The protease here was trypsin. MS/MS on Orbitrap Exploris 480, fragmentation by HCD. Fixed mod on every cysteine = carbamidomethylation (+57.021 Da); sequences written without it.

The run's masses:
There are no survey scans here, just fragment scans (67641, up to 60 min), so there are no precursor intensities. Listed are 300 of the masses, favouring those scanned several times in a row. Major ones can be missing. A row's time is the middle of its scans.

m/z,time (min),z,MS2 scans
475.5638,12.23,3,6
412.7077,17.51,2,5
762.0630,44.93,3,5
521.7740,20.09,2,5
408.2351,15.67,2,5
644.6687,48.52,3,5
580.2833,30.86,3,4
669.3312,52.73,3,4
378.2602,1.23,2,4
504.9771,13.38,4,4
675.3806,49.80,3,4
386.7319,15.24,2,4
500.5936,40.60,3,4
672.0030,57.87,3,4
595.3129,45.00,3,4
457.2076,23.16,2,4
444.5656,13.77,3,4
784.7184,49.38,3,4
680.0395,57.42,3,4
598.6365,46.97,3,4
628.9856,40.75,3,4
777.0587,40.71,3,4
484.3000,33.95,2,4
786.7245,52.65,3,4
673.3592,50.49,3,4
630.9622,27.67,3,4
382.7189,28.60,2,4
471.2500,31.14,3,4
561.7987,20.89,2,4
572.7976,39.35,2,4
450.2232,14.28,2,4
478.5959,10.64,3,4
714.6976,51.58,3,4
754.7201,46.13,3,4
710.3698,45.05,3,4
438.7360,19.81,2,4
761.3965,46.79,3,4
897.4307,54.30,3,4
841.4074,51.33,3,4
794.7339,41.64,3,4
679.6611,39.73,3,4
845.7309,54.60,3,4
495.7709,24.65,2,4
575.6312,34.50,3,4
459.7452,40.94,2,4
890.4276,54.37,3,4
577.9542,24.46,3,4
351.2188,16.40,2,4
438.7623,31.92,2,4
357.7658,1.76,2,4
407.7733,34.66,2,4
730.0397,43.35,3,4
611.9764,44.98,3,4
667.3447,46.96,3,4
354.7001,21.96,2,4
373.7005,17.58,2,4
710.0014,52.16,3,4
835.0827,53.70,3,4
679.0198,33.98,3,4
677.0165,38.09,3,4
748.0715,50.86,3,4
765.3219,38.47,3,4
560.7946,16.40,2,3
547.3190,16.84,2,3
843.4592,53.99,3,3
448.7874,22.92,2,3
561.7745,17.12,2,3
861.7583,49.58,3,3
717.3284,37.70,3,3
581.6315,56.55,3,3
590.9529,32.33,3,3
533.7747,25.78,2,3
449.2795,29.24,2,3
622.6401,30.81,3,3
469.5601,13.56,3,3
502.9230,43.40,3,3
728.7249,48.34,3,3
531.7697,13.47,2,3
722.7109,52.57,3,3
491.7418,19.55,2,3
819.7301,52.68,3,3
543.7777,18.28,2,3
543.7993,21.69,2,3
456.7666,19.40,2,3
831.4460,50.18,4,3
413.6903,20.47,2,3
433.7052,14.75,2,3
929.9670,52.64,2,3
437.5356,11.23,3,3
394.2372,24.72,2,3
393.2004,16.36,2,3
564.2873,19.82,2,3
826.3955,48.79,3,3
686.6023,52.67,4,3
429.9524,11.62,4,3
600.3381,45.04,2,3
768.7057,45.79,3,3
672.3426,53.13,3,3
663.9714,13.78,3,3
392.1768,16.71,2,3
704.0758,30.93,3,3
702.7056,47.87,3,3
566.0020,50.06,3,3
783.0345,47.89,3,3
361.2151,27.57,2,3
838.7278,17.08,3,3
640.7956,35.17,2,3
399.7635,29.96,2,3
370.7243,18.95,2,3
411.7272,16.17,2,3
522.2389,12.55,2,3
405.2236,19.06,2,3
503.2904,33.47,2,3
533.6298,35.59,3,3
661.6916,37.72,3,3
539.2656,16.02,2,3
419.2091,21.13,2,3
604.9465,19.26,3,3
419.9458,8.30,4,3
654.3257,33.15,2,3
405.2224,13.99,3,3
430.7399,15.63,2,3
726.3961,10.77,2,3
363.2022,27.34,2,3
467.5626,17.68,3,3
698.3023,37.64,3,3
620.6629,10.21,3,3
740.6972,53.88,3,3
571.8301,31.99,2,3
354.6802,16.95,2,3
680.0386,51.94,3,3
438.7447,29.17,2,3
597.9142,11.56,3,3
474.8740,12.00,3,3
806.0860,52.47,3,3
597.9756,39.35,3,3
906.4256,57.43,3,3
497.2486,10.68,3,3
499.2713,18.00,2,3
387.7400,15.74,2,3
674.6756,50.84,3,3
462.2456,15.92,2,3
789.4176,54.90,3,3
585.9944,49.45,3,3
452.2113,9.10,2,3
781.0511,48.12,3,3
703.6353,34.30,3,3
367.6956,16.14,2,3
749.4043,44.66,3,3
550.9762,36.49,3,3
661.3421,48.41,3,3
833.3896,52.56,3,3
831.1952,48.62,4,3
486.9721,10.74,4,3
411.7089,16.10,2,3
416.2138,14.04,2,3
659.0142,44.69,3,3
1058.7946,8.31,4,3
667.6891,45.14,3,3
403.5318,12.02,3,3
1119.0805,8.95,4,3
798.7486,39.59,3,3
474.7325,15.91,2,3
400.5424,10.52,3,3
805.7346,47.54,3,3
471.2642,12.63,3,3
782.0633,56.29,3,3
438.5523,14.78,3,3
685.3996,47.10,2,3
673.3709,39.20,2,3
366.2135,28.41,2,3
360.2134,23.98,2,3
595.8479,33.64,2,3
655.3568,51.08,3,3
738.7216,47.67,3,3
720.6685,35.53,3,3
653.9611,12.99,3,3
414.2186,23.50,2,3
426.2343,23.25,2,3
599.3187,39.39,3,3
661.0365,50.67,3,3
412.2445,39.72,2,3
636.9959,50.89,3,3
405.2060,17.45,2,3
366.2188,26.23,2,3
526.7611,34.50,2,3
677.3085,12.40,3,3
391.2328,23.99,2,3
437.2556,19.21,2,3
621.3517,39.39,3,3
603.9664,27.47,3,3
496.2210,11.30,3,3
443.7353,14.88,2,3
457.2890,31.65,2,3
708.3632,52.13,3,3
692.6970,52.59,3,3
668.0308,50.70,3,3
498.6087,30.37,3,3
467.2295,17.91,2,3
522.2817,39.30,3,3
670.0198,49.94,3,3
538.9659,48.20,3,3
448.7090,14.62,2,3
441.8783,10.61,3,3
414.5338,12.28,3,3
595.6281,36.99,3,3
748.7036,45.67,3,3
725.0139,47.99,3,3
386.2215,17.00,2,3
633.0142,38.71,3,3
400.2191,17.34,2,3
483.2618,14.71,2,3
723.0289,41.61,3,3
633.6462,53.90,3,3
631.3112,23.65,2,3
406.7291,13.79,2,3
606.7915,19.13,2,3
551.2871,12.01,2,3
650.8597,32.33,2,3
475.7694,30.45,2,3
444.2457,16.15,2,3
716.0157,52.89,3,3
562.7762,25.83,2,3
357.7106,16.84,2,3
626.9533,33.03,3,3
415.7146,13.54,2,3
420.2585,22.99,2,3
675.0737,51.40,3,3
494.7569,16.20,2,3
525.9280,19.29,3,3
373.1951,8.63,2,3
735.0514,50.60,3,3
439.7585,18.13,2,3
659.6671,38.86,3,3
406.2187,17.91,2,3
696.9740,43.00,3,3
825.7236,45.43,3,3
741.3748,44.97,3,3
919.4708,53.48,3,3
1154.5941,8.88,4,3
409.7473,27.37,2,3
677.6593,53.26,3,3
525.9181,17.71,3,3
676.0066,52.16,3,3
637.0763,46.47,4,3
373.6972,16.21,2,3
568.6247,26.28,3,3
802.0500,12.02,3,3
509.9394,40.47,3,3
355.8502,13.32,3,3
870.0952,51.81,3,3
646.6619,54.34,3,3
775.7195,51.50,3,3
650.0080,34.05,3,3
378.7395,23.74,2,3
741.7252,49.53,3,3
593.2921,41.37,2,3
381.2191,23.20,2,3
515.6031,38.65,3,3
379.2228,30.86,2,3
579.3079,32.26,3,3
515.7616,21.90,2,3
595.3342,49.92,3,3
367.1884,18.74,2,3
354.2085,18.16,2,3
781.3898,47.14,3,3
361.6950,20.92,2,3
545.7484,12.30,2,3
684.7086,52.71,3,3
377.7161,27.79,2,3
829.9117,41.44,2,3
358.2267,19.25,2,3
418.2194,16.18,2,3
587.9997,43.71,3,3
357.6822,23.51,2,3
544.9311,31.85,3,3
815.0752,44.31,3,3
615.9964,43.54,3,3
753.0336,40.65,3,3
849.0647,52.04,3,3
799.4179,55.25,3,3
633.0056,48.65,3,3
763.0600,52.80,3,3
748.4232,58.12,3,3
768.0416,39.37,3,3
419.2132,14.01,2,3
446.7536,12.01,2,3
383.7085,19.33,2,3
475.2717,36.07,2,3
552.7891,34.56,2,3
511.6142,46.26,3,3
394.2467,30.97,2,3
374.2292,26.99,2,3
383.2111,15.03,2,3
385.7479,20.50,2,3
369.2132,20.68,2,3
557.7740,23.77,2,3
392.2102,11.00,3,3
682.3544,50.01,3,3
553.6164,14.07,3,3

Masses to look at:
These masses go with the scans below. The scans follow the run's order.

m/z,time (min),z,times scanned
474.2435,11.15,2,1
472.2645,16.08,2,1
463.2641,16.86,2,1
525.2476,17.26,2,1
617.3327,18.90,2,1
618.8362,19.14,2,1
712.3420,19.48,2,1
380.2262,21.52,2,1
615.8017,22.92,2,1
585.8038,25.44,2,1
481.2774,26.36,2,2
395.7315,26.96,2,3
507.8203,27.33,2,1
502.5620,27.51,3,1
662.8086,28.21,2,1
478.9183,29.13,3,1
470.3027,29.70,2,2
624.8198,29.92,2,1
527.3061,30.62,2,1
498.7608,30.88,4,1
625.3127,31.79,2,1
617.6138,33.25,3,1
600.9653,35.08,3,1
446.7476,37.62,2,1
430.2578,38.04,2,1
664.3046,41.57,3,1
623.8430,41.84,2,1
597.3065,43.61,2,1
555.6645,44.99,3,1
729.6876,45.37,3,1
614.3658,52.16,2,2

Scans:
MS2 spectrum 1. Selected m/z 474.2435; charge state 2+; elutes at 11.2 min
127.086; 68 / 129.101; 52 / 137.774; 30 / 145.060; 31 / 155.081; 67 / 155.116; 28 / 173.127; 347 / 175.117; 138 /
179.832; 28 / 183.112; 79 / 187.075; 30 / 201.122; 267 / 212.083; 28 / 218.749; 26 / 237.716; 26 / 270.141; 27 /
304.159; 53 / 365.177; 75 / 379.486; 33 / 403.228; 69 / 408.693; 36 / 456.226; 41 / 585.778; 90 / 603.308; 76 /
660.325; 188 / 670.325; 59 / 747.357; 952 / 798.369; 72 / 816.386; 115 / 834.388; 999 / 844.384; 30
Assignments:
175.117 → y1 +R
304.159 → y2 +E
403.228 → y3 +V
603.308 → y5 +EA
660.325 → y6 +G
747.357 → y7 +S
834.388 → y8 +S
201.122 → b2 +IS
365.177 → y7-H2O++
816.386 → y8-H2O
408.693 → y8-H2O++
183.112 → b2-H2O
270.141 → b3-H2O
173.127 → a2
145.060 → SG internal
Proposed sequence: ISSGEAVER
Chance of being right: 99%

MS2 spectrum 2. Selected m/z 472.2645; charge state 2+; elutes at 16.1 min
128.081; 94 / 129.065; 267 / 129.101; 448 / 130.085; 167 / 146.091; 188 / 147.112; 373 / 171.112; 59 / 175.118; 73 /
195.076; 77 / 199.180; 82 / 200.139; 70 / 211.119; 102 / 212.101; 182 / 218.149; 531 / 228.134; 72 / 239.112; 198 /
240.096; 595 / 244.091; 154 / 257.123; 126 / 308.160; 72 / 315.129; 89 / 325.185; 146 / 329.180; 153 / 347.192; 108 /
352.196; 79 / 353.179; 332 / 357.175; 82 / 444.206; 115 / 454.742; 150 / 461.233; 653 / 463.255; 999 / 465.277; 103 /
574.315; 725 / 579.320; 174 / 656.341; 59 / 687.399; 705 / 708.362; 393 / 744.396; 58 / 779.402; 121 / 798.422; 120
Assignments:
147.112 → y1 +K
218.149 → y2 +A
347.192 → y3 +E
461.233 → y4 +N
574.315 → y5 +L
687.399 → y6 +L
257.123 → b2 +QQ
129.101 → y1-H2O
130.085 → y1-NH3
200.139 → y2-H2O
329.180 → y3-H2O
444.206 → y4-NH3
239.112 → b2-H2O
240.096 → b2-NH3
352.196 → b3-H2O
353.179 → b3-NH3
465.277 → b4-H2O
579.320 → b5-H2O
708.362 → b6-H2O
779.402 → b7-H2O
463.255 → precursor-H2O++
228.134 → LN internal
244.091 → NE internal
315.129 → NEA internal
357.175 → LNE internal
Proposed sequence: QQLLNEAK
Chance of being right: 99%

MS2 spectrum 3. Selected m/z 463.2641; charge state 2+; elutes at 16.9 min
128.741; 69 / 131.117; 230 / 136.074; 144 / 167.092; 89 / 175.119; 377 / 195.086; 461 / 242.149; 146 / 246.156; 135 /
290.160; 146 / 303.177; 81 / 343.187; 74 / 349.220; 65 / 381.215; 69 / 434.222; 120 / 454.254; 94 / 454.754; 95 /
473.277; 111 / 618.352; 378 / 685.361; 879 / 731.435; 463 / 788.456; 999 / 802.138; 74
Assignments:
175.119 → y1 +R
618.352 → y6
731.435 → y7 +L
788.456 → y8 +G
195.086 → b2 +HG
290.160 → b3-H2O
167.092 → a2
454.254 → precursor-H2O++
454.754 → precursor-H2O++ isotope
Proposed sequence: HGLGSSLVR
Chance of being right: 98%

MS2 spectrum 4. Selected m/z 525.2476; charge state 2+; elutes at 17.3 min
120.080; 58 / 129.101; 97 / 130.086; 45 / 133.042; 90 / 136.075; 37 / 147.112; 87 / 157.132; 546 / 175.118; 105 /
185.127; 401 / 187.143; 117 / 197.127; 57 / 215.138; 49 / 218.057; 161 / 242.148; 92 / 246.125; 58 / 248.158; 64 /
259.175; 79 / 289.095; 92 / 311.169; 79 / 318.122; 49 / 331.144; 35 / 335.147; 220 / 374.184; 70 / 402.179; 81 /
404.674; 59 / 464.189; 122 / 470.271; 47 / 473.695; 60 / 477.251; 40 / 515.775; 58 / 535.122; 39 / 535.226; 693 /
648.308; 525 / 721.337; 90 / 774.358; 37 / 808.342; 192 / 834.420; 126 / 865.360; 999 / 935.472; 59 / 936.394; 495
Assignments:
175.118 → y1 +R
335.147 → y2 +C
464.189 → y3 +E
535.226 → y4 +A
648.308 → y5 +I
808.342 → y6 +C
404.674 → y6++
865.360 → y7 +G
936.394 → y8 +A
185.127 → b2 +LA
242.148 → b3 +G
402.179 → b4 +C
318.122 → y2-NH3
157.132 → a2
374.184 → a4
218.057 → GC internal
289.095 → AGC internal
331.144 → GCI internal
133.042 → imm. C(cam)
Proposed sequence: LAGCIAECR
Chance of being right: 99%

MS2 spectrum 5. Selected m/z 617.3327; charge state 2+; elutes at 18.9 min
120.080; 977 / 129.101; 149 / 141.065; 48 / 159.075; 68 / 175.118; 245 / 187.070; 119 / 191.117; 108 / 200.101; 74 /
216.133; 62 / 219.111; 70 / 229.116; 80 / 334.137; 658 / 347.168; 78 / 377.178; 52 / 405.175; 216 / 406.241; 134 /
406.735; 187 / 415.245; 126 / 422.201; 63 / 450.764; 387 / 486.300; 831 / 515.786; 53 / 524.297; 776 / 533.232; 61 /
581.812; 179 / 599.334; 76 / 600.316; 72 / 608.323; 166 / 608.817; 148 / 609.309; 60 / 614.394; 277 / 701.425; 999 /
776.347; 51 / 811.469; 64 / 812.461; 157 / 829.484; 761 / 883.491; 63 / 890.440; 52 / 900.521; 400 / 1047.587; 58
Assignments:
175.118 → y1 +R
486.300 → y4 +PTL
614.394 → y5 +K
701.425 → y6 +S
829.484 → y7 +Q
415.245 → y7++
900.521 → y8 +A
450.764 → y8++
1047.587 → y9 +F
524.297 → y9++
581.812 → y10++ +D
187.070 → b2 +AD
334.137 → b3 +F
405.175 → b4 +A
533.232 → b5 +Q
811.469 → y7-H2O
812.461 → y7-NH3
406.241 → y7-H2O++
406.735 → y7-NH3++
883.491 → y8-NH3
515.786 → y9-NH3++
159.075 → a2
377.178 → a4
608.323 → precursor-H2O++
608.817 → precursor-NH3++
191.117 → FA-CO internal
200.101 → AQ internal
216.133 → SK internal
219.111 → FA internal
347.168 → FAQ internal
120.080 → imm. F
Proposed sequence: ADFAQSKPTLR
Chance of being right: 99%

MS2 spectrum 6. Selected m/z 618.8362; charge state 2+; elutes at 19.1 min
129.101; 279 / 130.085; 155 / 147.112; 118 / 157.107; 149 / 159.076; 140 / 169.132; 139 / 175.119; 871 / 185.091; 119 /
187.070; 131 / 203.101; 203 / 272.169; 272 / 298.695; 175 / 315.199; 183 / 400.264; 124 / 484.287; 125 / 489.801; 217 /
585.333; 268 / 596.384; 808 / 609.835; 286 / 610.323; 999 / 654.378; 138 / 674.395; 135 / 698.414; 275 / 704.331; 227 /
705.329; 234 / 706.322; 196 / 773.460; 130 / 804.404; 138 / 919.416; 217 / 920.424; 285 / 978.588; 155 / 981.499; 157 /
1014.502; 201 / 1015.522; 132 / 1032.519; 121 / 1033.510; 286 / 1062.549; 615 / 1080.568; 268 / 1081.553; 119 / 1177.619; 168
Assignments:
175.119 → y1 +R
981.499 → y9
1080.568 → y10 +V
674.395 → b6
773.460 → b7 +V
1062.549 → b10 +SSD
157.107 → y1-H2O
609.835 → precursor-H2O++
610.323 → precursor-NH3++
Proposed sequence: RVGYVVVSSDR
Chance of being right: 99%
Probably co-isolated: RVEVTISNDNQPVKPR/3 at m/z 618.01, with y2 272.169, y3 400.264, b4 484.287, b5 585.333, y5 596.384, b6 698.414

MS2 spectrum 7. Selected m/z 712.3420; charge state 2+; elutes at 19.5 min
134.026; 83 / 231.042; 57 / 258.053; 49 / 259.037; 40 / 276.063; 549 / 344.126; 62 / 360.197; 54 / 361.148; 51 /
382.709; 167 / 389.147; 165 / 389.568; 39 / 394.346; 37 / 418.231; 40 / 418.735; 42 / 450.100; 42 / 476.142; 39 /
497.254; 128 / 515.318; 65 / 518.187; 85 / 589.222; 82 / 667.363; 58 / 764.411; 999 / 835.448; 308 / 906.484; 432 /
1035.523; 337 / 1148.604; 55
Assignments:
360.197 → y3 +GQR
497.254 → y4 +H
667.363 → y6 +GI
764.411 → y7 +P
382.709 → y7++
835.448 → y8 +A
418.231 → y8++
906.484 → y9 +A
1035.523 → y10 +E
1148.604 → y11 +I
276.063 → b2 +CN[+0.9840]
389.147 → b3 +I
518.187 → b4 +E
589.222 → b5 +A
258.053 → b2-H2O
259.037 → b2-NH3
361.148 → a3
418.735 → y8++ isotope
Proposed sequence: CN[+0.9840]IEAAPGIHGQR
Chance of being right: 99%

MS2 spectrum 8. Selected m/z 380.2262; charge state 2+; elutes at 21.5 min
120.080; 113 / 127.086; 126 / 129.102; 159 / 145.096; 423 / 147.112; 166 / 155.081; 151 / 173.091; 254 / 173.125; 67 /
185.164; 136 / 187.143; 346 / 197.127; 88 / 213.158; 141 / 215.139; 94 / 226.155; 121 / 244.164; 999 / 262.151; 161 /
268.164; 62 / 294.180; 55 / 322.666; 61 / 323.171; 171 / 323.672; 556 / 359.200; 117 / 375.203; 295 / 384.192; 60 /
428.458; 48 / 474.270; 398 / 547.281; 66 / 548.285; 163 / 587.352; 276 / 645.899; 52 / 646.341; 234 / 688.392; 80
Assignments:
147.112 → y1 +K
244.164 → y2 +P
375.203 → y3 +M
474.270 → y4 +V
587.352 → y5 +I
294.180 → y5++
173.091 → b2 +AT
129.102 → y1-H2O
226.155 → y2-H2O
155.081 → b2-H2O
268.164 → b3-H2O
145.096 → a2
185.164 → IV-CO internal
187.143 → TI-CO internal
197.127 → TI-H2O internal
213.158 → IV internal
215.139 → TI internal
Proposed sequence: ATIVMPK
Chance of being right: 95%

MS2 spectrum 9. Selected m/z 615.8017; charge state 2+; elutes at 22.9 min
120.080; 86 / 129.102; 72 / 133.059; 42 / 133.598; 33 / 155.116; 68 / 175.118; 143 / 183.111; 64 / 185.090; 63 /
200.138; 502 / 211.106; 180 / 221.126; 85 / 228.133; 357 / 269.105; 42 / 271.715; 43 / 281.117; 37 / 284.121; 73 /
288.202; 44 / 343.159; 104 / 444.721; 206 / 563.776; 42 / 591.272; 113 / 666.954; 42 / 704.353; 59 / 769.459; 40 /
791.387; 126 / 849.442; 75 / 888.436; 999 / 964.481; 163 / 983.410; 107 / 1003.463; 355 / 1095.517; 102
Assignments:
175.118 → y1 +R
591.272 → y5
704.353 → y6 +L
791.387 → y7 +S
888.436 → y8 +P
444.721 → y8++
1003.463 → y9 +D
228.133 → b2 +NL
343.159 → b3 +D
211.106 → b2-NH3
200.138 → a2
185.090 → PS internal
Proposed sequence: NLDPSLEESAR
Chance of being right: 99%

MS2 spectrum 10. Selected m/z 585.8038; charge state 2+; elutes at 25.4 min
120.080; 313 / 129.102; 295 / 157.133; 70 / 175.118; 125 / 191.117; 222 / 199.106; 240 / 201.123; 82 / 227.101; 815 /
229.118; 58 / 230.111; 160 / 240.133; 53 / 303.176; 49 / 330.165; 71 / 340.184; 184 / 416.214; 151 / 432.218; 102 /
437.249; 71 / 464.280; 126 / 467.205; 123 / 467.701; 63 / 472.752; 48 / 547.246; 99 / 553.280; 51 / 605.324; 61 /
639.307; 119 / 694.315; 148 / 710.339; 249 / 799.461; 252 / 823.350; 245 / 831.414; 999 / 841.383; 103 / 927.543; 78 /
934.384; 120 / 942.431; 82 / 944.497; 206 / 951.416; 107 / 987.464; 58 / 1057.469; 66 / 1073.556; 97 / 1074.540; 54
Assignments:
175.118 → y1 +R
605.324 → y5
831.414 → y7 +PE
416.214 → y7++
944.497 → y8 +L
472.752 → y8++
227.101 → b2 +PE
340.184 → b3 +L
199.106 → a2
201.123 → EV-CO internal
229.118 → EV internal
330.165 → VET internal
Proposed sequence: PELPEVETTR
Chance of being right: 99%

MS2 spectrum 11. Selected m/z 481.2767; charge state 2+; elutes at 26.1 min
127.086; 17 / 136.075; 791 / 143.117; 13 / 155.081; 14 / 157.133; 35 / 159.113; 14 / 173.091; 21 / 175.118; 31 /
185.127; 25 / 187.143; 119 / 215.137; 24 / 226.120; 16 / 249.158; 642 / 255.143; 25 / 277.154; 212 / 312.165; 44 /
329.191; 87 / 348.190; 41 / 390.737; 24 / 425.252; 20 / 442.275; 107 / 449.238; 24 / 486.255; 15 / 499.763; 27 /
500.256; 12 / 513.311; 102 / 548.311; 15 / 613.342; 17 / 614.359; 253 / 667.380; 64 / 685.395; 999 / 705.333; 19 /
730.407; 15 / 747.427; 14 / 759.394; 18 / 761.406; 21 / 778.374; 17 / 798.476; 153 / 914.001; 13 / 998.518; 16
Assignments:
175.118 → y1 +R
329.191 → y3 +GP
442.275 → y4 +L
513.311 → y5 +A
614.359 → y6 +T
685.395 → y7 +A
798.476 → y8 +L
277.154 → b2 +YL
348.190 → b3 +A
449.238 → b4 +T
255.143 → y2-NH3
312.165 → y3-NH3
425.252 → y4-NH3
667.380 → y7-H2O
390.737 → y8-H2O++
249.158 → a2
127.086 → GP-CO internal
155.081 → GP internal
157.133 → LA-CO internal
173.091 → AT internal
185.127 → LA internal
136.075 → imm. Y
Proposed sequence: YLATALGPR
Chance of being right: 99%

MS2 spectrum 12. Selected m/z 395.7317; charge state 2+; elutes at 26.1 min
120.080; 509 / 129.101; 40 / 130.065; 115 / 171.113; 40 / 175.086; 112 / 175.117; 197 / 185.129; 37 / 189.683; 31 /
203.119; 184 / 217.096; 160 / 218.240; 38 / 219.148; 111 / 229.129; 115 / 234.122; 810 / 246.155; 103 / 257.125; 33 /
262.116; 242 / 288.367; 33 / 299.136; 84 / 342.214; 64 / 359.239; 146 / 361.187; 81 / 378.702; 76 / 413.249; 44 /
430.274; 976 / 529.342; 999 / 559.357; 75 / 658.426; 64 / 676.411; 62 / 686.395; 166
Assignments:
175.117 → y1 +R
246.155 → y2 +A
359.239 → y3 +L
430.274 → y4 +A
529.342 → y5 +V
676.411 → y6 +F
262.116 → b2 +NF
361.187 → b3 +V
229.129 → y2-NH3
342.214 → y3-NH3
413.249 → y4-NH3
234.122 → a2
171.113 → VA internal
185.129 → AL internal
120.080 → imm. F
Proposed sequence: NFVALAR
Chance of being right: 99%

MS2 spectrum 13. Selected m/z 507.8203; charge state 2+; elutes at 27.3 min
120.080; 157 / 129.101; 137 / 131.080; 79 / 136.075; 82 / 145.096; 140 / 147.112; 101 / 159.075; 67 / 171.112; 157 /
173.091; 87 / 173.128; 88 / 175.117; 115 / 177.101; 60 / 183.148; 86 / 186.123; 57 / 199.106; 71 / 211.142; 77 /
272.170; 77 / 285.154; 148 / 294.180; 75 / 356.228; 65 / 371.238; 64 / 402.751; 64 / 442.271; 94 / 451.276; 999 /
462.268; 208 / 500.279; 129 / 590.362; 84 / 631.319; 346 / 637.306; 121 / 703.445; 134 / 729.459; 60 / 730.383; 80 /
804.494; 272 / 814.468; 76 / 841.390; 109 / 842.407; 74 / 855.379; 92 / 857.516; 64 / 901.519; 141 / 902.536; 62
Assignments:
147.112 → y1 +K
294.180 → y2 +F
462.268 → y4 +PA
590.362 → y5 +K
703.445 → y6 +L
804.494 → y7 +T
402.751 → y7++
451.276 → y8++ +P
211.142 → b2 +IP
129.101 → y1-H2O
442.271 → y8-H2O++
183.148 → a2
171.112 → PT-CO internal
199.106 → PT internal
120.080 → imm. F
Proposed sequence: IPTLKPAFK
Chance of being right: 99%

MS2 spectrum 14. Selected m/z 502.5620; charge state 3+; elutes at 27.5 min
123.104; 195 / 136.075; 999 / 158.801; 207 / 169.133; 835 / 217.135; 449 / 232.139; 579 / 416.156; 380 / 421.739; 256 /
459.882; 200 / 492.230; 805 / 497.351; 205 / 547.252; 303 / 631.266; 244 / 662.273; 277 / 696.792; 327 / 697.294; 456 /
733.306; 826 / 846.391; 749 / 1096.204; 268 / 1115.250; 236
Assignments:
232.139 → y2 +GR
547.252 → y5 +AED
662.273 → y6 +D
733.306 → y7 +A
846.391 → y8 +L
492.230 → y9++ +H
631.266 → y11++ +DY
696.792 → y12++ +M
217.135 → a2
416.156 → DYH internal
136.075 → imm. Y
697.294 → y12++ isotope
Proposed sequence: LMDYHLADAEDGR
Chance of being right: 99%

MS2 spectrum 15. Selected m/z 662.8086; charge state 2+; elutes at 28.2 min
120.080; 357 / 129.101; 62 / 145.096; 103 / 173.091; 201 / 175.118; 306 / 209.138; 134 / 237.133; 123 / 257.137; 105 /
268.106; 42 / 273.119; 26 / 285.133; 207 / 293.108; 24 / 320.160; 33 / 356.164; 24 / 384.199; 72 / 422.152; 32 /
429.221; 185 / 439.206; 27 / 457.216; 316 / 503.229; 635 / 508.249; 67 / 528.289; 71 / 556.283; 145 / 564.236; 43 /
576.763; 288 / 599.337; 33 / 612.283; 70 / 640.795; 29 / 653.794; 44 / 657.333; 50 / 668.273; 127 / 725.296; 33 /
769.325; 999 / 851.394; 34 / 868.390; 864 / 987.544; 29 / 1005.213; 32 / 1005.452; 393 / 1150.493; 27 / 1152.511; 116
Assignments:
175.118 → y1 +R
508.249 → y4 +AFD
668.273 → y5 +C
769.325 → y6 +T
868.390 → y7 +V
1005.452 → y8 +H
503.229 → y8++
1152.511 → y9 +F
576.763 → y9++
612.283 → y10++ +A
173.091 → b2 +TA
320.160 → b3 +F
457.216 → b4 +H
556.283 → b5 +V
657.333 → b6 +T
1150.493 → b10
273.119 → y2-NH3
439.206 → b4-H2O
145.096 → a2
429.221 → a4
528.289 → a5
653.794 → precursor-H2O++
209.138 → HV-CO internal
237.133 → HV internal
257.137 → FH-CO internal
285.133 → FH internal
384.199 → FHV internal
120.080 → imm. F
Proposed sequence: TAFHVTCAFDR
Chance of being right: 99%

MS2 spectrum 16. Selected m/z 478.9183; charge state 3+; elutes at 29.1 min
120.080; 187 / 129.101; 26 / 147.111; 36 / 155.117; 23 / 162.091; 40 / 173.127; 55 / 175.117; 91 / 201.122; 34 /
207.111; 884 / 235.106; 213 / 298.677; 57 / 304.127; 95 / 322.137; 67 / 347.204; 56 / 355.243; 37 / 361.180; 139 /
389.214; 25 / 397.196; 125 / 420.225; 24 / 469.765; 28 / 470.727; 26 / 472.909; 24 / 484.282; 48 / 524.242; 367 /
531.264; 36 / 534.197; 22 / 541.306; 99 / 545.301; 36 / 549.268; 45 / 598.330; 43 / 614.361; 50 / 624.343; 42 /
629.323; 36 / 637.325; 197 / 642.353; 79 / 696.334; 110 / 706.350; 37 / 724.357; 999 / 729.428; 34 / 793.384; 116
Assignments:
147.111 → y1 +K
420.225 → y3 +CL
549.268 → y4 +E
696.334 → y5 +F
793.384 → y6 +P
397.196 → y6++
355.243 → b3 +RVV
484.282 → b4 +E
541.306 → b5 +G
642.353 → b6 +T
129.101 → y1-H2O
120.080 → b2-NH3++
624.343 → b6-H2O
614.361 → a6
472.909 → precursor-H2O+++
534.197 → PFEC internal
Proposed sequence: RVVEGTPFECLK
Chance of being right: 99%
Probably co-isolated: SFSLYGER/2 at m/z 479.74, with y1 175.117, b2 235.106, b3 322.137, y3 361.180, y4 524.242, y5 637.325, y6 724.357

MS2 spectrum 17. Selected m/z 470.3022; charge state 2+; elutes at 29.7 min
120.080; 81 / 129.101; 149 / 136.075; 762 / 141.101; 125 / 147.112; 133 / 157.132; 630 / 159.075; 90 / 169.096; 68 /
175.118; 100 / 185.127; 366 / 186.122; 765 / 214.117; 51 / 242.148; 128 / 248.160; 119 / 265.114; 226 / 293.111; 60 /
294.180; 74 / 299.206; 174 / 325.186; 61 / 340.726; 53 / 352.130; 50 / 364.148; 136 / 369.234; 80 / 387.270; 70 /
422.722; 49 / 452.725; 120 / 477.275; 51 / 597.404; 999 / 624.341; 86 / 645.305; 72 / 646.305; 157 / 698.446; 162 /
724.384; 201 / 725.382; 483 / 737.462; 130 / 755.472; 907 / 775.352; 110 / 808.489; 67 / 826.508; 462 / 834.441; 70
Assignments:
175.118 → y1 +R
387.270 → y3 +IV
597.404 → y5 +PL
299.206 → y5++
698.446 → y6 +T
755.472 → y7 +G
826.508 → y8 +A
185.127 → b2 +LA
242.148 → b3 +G
340.726 → y6-H2O++
737.462 → y7-H2O
369.234 → y7-H2O++
325.186 → b4-H2O
157.132 → a2
159.075 → GT internal
Proposed sequence: LAGTPLIVR
Chance of being right: 99%

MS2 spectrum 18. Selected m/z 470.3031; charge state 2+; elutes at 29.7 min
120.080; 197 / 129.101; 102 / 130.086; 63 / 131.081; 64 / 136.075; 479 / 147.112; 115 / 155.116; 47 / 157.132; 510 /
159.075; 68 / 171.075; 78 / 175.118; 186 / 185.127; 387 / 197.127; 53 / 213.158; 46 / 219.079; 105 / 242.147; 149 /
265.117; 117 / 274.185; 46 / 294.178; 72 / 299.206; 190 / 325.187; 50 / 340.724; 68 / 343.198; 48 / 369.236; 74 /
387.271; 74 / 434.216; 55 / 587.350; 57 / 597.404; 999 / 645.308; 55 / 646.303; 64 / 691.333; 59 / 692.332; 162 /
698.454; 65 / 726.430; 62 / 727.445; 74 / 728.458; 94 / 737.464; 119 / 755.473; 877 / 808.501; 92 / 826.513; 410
The same precursor as scan 17 and at about the same time. Shared peaks include scan 17's b3, y1, y3, y5, y5++, y6, y7 and y8.
Assignments:
175.118 → y1 +R
274.185 → y2 +V
387.271 → y3 +I
597.404 → y5 +PL
299.206 → y5++
698.454 → y6 +T
755.473 → y7 +G
826.513 → y8 +A
185.127 → b2 +LA
242.147 → b3 +G
343.198 → b4 +T
340.724 → y6-H2O++
737.464 → y7-H2O
369.236 → y7-H2O++
808.501 → y8-H2O
325.187 → b4-H2O
157.132 → a2
131.081 → GT-CO internal
159.075 → GT internal
213.158 → IV internal
Proposed sequence: LAGTPLIVR
Chance of being right: 99%

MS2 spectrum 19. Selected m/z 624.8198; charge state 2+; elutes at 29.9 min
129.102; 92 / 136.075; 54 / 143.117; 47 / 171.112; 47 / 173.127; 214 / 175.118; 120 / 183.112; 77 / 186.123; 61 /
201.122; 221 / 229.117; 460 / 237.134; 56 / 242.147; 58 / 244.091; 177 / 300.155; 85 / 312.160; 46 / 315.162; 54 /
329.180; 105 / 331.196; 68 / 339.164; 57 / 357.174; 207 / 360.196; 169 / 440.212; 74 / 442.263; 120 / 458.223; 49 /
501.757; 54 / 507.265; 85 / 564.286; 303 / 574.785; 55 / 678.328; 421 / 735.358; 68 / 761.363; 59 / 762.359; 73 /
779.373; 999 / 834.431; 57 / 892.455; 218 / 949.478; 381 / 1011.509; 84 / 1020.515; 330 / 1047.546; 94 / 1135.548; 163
Assignments:
175.118 → y1 +R
360.196 → y4 +GGA
507.265 → y5 +F
564.286 → y6 +G
678.328 → y7 +N
779.373 → y8 +T
892.455 → y9 +L
949.478 → y10 +G
1020.515 → y11 +A
1135.548 → y12 +D
229.117 → b2 +LD
300.155 → b3 +A
357.174 → b4 +G
761.363 → y8-H2O
501.757 → y11-H2O++
339.164 → b4-H2O
201.122 → a2
329.180 → a4
143.117 → GL-CO internal
171.112 → GL internal
242.147 → AGL internal
244.091 → DAG internal
Proposed sequence: LDAGLTNGFGGAR
Chance of being right: 99%
Probably co-isolated: TVNVVQFEPSK/2 at m/z 624.33, with b3 315.162, y3 331.196, y6 735.358, y7 834.431, y9 1047.546

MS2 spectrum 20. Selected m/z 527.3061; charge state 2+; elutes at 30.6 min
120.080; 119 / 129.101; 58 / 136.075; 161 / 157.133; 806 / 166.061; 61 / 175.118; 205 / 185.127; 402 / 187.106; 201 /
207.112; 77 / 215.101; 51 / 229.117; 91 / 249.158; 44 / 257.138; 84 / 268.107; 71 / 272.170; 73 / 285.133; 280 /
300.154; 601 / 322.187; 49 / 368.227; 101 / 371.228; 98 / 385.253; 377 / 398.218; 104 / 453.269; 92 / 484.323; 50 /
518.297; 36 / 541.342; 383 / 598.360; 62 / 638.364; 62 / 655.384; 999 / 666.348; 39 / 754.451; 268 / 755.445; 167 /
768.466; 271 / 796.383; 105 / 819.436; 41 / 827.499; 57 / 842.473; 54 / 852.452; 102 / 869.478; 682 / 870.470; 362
Assignments:
175.118 → y1 +R
385.253 → y3 +PL
484.323 → y4 +V
541.342 → y5 +G
655.384 → y6 +N
754.451 → y7 +V
869.478 → y8 +D
185.127 → b2 +AI
300.154 → b3 +D
368.227 → y3-NH3
638.364 → y6-NH3
852.452 → y8-NH3
157.133 → a2
518.297 → precursor-H2O++
187.106 → DV-CO internal
215.101 → DV internal
229.117 → ID internal
Proposed sequence: AIDVNGVPLR
Chance of being right: 99%

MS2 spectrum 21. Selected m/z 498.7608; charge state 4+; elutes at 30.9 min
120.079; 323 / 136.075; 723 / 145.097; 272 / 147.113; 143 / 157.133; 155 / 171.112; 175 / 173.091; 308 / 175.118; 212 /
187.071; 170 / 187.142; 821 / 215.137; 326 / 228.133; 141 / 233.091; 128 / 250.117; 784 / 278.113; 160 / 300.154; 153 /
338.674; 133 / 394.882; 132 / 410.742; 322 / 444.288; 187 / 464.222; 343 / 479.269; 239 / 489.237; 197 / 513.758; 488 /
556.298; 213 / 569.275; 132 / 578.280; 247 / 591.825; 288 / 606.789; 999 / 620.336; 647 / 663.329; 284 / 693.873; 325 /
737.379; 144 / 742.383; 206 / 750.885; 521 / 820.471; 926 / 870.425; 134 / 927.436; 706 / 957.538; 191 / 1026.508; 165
Assignments:
175.118 → y1 +R
444.288 → y4 +GVL
820.471 → y8
410.742 → y8++
957.538 → y9 +H
479.269 → y9++
591.825 → y11++ +PQ
394.882 → y11+++
620.336 → y12++ +G
693.873 → y13++ +F
750.885 → y14++ +N
278.113 → b2 +NY
742.383 → y14-NH3++
250.117 → a2
187.142 → TL-CO internal
215.137 → TL internal
228.133 → LN internal
120.079 → imm. F
136.075 → imm. Y
Proposed sequence: NYTLNFGPQHPAAHGVLR
Chance of being right: 99%

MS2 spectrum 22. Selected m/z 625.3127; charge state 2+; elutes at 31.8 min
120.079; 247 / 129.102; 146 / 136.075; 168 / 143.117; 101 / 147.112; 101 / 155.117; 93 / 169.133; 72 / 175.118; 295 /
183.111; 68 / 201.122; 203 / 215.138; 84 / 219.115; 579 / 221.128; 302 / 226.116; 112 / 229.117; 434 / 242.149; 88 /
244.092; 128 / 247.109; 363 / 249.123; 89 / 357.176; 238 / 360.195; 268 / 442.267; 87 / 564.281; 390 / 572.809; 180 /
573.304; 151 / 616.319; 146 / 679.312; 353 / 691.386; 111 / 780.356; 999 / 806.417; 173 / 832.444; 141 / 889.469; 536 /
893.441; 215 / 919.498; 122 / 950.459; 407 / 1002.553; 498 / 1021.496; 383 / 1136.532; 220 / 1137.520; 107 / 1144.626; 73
Relative to scan 19, the neutral mass is about 0.99 Da heavier. Shared peaks include that scan's b2, b4, y1, y4 and y6. Shifted by that mass: scan 19's y7 to 679.312, y8 to 780.356, y9 to 893.441, y10 to 950.459, y11 to 1021.496.
Assignments:
175.118 → y1 +R
360.195 → y4 +GGA
564.281 → y6 +GF
679.312 → y7 +N[+0.9840]
780.356 → y8 +T
893.441 → y9 +L
950.459 → y10 +G
1021.496 → y11 +A
1136.532 → y12 +D
229.117 → b2 +LD
357.176 → b4 +AG
201.122 → a2
215.138 → LT internal
242.149 → AGL internal
244.092 → DAG internal
120.079 → imm. F
Proposed sequence: LDAGLTN[+0.9840]GFGGAR
Chance of being right: 99%

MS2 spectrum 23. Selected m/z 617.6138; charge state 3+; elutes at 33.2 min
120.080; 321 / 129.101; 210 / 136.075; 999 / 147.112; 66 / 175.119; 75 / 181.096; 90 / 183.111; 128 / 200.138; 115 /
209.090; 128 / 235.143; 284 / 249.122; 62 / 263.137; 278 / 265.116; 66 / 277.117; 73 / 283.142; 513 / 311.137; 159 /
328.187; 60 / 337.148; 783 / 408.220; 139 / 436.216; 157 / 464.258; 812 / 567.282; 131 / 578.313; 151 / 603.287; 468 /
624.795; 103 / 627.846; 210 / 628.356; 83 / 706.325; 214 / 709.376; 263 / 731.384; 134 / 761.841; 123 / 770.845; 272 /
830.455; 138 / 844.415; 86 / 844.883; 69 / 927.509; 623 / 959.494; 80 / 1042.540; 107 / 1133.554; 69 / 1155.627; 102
Assignments:
175.119 → y1 +R
603.287 → y5
731.384 → y6 +K
959.494 → y8 +DL
1133.554 → y10 +SS
567.282 → y10++
624.795 → y11++ +D
706.325 → y12++ +Y
770.845 → y13++ +E
311.137 → b2 +YF
761.841 → y13-H2O++
283.142 → a2
249.122 → FE-CO internal
277.117 → FE internal
120.080 → imm. F
136.075 → imm. Y
Proposed sequence: YFEYDSSDLKPEAMR
Chance of being right: 99%

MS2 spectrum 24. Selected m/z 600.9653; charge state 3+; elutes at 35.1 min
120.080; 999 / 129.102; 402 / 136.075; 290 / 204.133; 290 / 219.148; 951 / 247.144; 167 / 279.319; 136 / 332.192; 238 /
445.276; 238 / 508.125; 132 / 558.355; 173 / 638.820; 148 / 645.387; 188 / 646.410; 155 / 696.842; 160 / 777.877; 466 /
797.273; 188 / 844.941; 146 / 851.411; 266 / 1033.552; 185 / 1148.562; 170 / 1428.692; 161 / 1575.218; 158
Assignments:
204.133 → y2 +GK
332.192 → y3 +Q
445.276 → y4 +I
558.355 → y5 +I
645.387 → y6 +S
1033.552 → y9 +CDL
1148.562 → y10 +D
638.820 → y11++ +K
777.877 → y13++ +YD
851.411 → y14++ +F
247.144 → b2 +VF
129.102 → y1-H2O
219.148 → a2
120.080 → imm. F
136.075 → imm. Y
Proposed sequence: VFYDKDCDLSIIQGK
Chance of being right: 99%

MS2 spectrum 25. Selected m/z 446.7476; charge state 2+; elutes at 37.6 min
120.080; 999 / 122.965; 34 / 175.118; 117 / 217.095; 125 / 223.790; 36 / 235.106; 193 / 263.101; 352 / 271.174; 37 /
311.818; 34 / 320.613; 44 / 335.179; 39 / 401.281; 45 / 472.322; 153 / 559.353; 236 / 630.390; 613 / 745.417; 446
Assignments:
175.118 → y1 +R
401.281 → y3 +LL
472.322 → y4 +A
559.353 → y5 +S
630.390 → y6 +A
745.417 → y7 +D
263.101 → b2 +FD
271.174 → y2-NH3
235.106 → a2
120.080 → imm. F
Proposed sequence: FDASALLR
Chance of being right: 99%

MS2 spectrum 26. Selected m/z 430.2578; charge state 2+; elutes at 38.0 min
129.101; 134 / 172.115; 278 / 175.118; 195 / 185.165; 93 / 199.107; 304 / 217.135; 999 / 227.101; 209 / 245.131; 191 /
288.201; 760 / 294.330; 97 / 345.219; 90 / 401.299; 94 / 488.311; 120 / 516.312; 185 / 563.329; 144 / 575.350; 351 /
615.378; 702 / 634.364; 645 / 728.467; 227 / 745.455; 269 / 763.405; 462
Assignments:
175.118 → y1 +R
288.201 → y2 +I
516.312 → y4 +LD
615.378 → y5 +V
728.467 → y6 +I
245.131 → b2 +MI
217.135 → a2
Proposed sequence: MIVLDIR
Chance of being right: 90%

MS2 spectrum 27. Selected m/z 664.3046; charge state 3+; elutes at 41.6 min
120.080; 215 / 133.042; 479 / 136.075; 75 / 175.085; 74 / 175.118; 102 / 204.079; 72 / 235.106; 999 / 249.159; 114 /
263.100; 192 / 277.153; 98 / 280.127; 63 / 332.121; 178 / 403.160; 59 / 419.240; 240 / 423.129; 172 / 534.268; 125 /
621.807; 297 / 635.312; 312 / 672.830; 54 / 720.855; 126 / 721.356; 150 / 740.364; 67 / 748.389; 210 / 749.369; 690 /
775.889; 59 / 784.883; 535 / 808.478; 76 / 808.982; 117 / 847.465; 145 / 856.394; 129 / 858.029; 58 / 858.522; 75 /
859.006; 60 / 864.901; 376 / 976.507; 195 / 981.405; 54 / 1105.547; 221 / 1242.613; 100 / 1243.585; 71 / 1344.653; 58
Assignments:
175.118 → y1 +R
419.240 → y3 +LM
534.268 → y4 +D
635.312 → y5 +T
748.389 → y6 +I
847.465 → y7 +V
976.507 → y8 +E
1105.547 → y9 +E
1242.613 → y10 +H
621.807 → y10++
720.855 → y12++ +PT
749.369 → y13++ +G
784.883 → y14++ +A
864.901 → y15++ +C
263.100 → b2 +DF
423.129 → b3 +C
740.364 → y13-H2O++
775.889 → y14-H2O++
856.394 → y15-NH3++
235.106 → a2
120.080 → imm. F
133.042 → imm. C(cam)
721.356 → y12++ isotope
Proposed sequence: DFCAGPTHEEVITDLMR
Chance of being right: 99%

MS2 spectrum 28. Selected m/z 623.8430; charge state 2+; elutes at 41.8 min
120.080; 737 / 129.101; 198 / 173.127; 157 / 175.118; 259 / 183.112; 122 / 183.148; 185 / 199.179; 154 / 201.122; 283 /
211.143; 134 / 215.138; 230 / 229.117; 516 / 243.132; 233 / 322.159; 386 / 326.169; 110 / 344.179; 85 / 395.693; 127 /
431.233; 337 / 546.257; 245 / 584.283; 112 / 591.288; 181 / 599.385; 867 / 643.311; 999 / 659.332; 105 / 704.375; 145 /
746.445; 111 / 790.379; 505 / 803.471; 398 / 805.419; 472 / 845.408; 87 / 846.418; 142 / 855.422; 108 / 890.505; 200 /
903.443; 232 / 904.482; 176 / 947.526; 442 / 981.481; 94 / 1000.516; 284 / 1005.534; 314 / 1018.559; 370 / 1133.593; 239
Assignments:
175.118 → y1 +R
599.385 → y5
746.445 → y6 +F
803.471 → y7 +G
890.505 → y8 +S
947.526 → y9 +G
1018.559 → y10 +A
1133.593 → y11 +D
229.117 → b2 +LD
201.122 → a2
120.080 → imm. F
Proposed sequence: LDAGSGFPTLLR
Chance of being right: 99%

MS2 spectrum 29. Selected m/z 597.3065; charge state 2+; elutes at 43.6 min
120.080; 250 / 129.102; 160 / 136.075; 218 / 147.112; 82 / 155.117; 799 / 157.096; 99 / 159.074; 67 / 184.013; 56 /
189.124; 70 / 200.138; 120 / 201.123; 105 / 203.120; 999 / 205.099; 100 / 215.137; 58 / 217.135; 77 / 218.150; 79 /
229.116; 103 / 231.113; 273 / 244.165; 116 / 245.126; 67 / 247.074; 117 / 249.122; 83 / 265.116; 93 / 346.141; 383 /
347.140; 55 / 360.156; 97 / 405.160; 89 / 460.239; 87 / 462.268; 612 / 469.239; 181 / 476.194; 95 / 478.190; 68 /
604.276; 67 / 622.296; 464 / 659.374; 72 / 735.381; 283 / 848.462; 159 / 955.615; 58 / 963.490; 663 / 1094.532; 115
Assignments:
147.112 → y1 +K
218.150 → y2 +A
462.268 → y4 +PF
622.296 → y5 +C
735.381 → y6 +I
848.462 → y7 +L
963.490 → y8 +D
1094.532 → y9 +M
231.113 → b2 +VM
346.141 → b3 +D
129.102 → y1-H2O
200.138 → y2-H2O
201.123 → y2-NH3
203.120 → a2
229.116 → DL internal
245.126 → PF internal
247.074 → MD internal
360.156 → MDL internal
405.160 → CPF internal
476.194 → CPFA internal
120.080 → imm. F
Proposed sequence: VMDLICPFAK
Chance of being right: 99%

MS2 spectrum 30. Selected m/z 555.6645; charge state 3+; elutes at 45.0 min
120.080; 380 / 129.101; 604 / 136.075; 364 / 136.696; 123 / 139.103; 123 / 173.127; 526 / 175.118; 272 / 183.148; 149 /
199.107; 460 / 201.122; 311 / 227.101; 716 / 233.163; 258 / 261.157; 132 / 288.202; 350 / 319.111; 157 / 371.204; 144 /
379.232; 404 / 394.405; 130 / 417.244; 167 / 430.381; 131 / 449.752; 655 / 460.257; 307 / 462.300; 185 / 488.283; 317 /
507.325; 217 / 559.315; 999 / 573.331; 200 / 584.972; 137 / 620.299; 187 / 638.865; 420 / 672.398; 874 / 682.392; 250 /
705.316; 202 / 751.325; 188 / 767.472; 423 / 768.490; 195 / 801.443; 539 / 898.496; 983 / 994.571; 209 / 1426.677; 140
Assignments:
175.118 → y1 +R
288.202 → y2 +L
417.244 → y3 +E
488.283 → y4 +A
559.315 → y5 +A
672.398 → y6 +L
801.443 → y7 +E
898.496 → y8 +P
449.752 → y8++
638.865 → y12++
261.157 → b2 +LF
767.472 → b7
233.163 → a2
199.107 → PE-CO internal
227.101 → PE internal
379.232 → PPLA internal
120.080 → imm. F
Proposed sequence: LFKPPLAPELAAELR
Chance of being right: 99%

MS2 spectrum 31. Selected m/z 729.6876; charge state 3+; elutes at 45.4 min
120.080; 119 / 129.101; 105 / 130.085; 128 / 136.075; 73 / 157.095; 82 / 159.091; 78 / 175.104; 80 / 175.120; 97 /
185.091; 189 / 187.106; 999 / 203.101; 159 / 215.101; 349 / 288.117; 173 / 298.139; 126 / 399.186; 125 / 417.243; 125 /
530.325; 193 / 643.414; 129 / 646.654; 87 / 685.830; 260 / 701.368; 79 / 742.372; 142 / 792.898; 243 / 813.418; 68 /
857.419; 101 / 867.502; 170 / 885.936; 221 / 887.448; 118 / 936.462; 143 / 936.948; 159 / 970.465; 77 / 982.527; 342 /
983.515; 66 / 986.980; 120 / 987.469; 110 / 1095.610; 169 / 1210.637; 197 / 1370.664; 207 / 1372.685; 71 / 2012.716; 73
Assignments:
175.120 → y1 +R
417.243 → y3 +LE
530.325 → y4 +L
643.414 → y5 +I
867.502 → y7 +SH
982.527 → y8 +D
1095.610 → y9 +I
1210.637 → y10 +D
1370.664 → y11 +C
685.830 → y11++
742.372 → y12++ +L
792.898 → y13++ +T
857.419 → y14++ +E
885.936 → y15++ +G
936.462 → y16++ +T
986.980 → y17++ +T
215.101 → b2 +DV
298.139 → b3-H2O
399.186 → b4-H2O
187.106 → a2
185.091 → TT-H2O internal
203.101 → TT internal
288.117 → TGE internal
Proposed sequence: DVTTGETLCDIDSHILLER
Chance of being right: 90%

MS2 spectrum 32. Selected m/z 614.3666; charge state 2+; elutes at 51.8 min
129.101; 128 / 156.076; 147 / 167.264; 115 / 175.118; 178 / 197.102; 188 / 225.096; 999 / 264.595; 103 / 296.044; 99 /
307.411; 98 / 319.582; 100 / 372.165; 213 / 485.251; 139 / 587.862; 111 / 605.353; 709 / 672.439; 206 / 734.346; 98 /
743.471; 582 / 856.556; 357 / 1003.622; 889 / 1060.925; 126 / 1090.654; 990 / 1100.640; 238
Assignments:
175.118 → y1 +R
672.439 → y6
743.471 → y7 +A
856.556 → y8 +I
1003.622 → y9 +F
1090.654 → y10 +S
225.096 → b2 +HS
372.165 → b3 +F
485.251 → b4 +I
197.102 → a2
605.353 → precursor-H2O++
Proposed sequence: HSFIATLLGIR
Chance of being right: 99%

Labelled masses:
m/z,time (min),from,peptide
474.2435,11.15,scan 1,ISSGEAVER
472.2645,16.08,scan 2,QQLLNEAK
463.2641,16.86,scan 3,HGLGSSLVR
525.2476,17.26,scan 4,LAGCIAECR
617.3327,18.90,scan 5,ADFAQSKPTLR
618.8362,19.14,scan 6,RVGYVVVSSDR
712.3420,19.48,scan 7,CN[+0.9840]IEAAPGIHGQR
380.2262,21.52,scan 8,ATIVMPK
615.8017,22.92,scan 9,NLDPSLEESAR
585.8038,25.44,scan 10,PELPEVETTR
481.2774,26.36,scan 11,YLATALGPR
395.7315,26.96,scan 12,NFVALAR
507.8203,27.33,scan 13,IPTLKPAFK
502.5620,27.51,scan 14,LMDYHLADAEDGR
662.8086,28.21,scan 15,TAFHVTCAFDR
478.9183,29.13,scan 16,RVVEGTPFECLK
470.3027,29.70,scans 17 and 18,LAGTPLIVR
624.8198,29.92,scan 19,LDAGLTNGFGGAR
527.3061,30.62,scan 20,AIDVNGVPLR
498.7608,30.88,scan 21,NYTLNFGPQHPAAHGVLR
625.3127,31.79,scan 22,LDAGLTN[+0.9840]GFGGAR
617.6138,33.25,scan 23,YFEYDSSDLKPEAMR
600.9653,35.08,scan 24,VFYDKDCDLSIIQGK
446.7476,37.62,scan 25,FDASALLR
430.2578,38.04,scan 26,MIVLDIR
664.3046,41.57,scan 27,DFCAGPTHEEVITDLMR
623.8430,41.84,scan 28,LDAGSGFPTLLR
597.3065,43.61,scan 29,VMDLICPFAK
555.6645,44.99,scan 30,LFKPPLAPELAAELR
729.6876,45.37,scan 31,DVTTGETLCDIDSHILLER
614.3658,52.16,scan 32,HSFIATLLGIR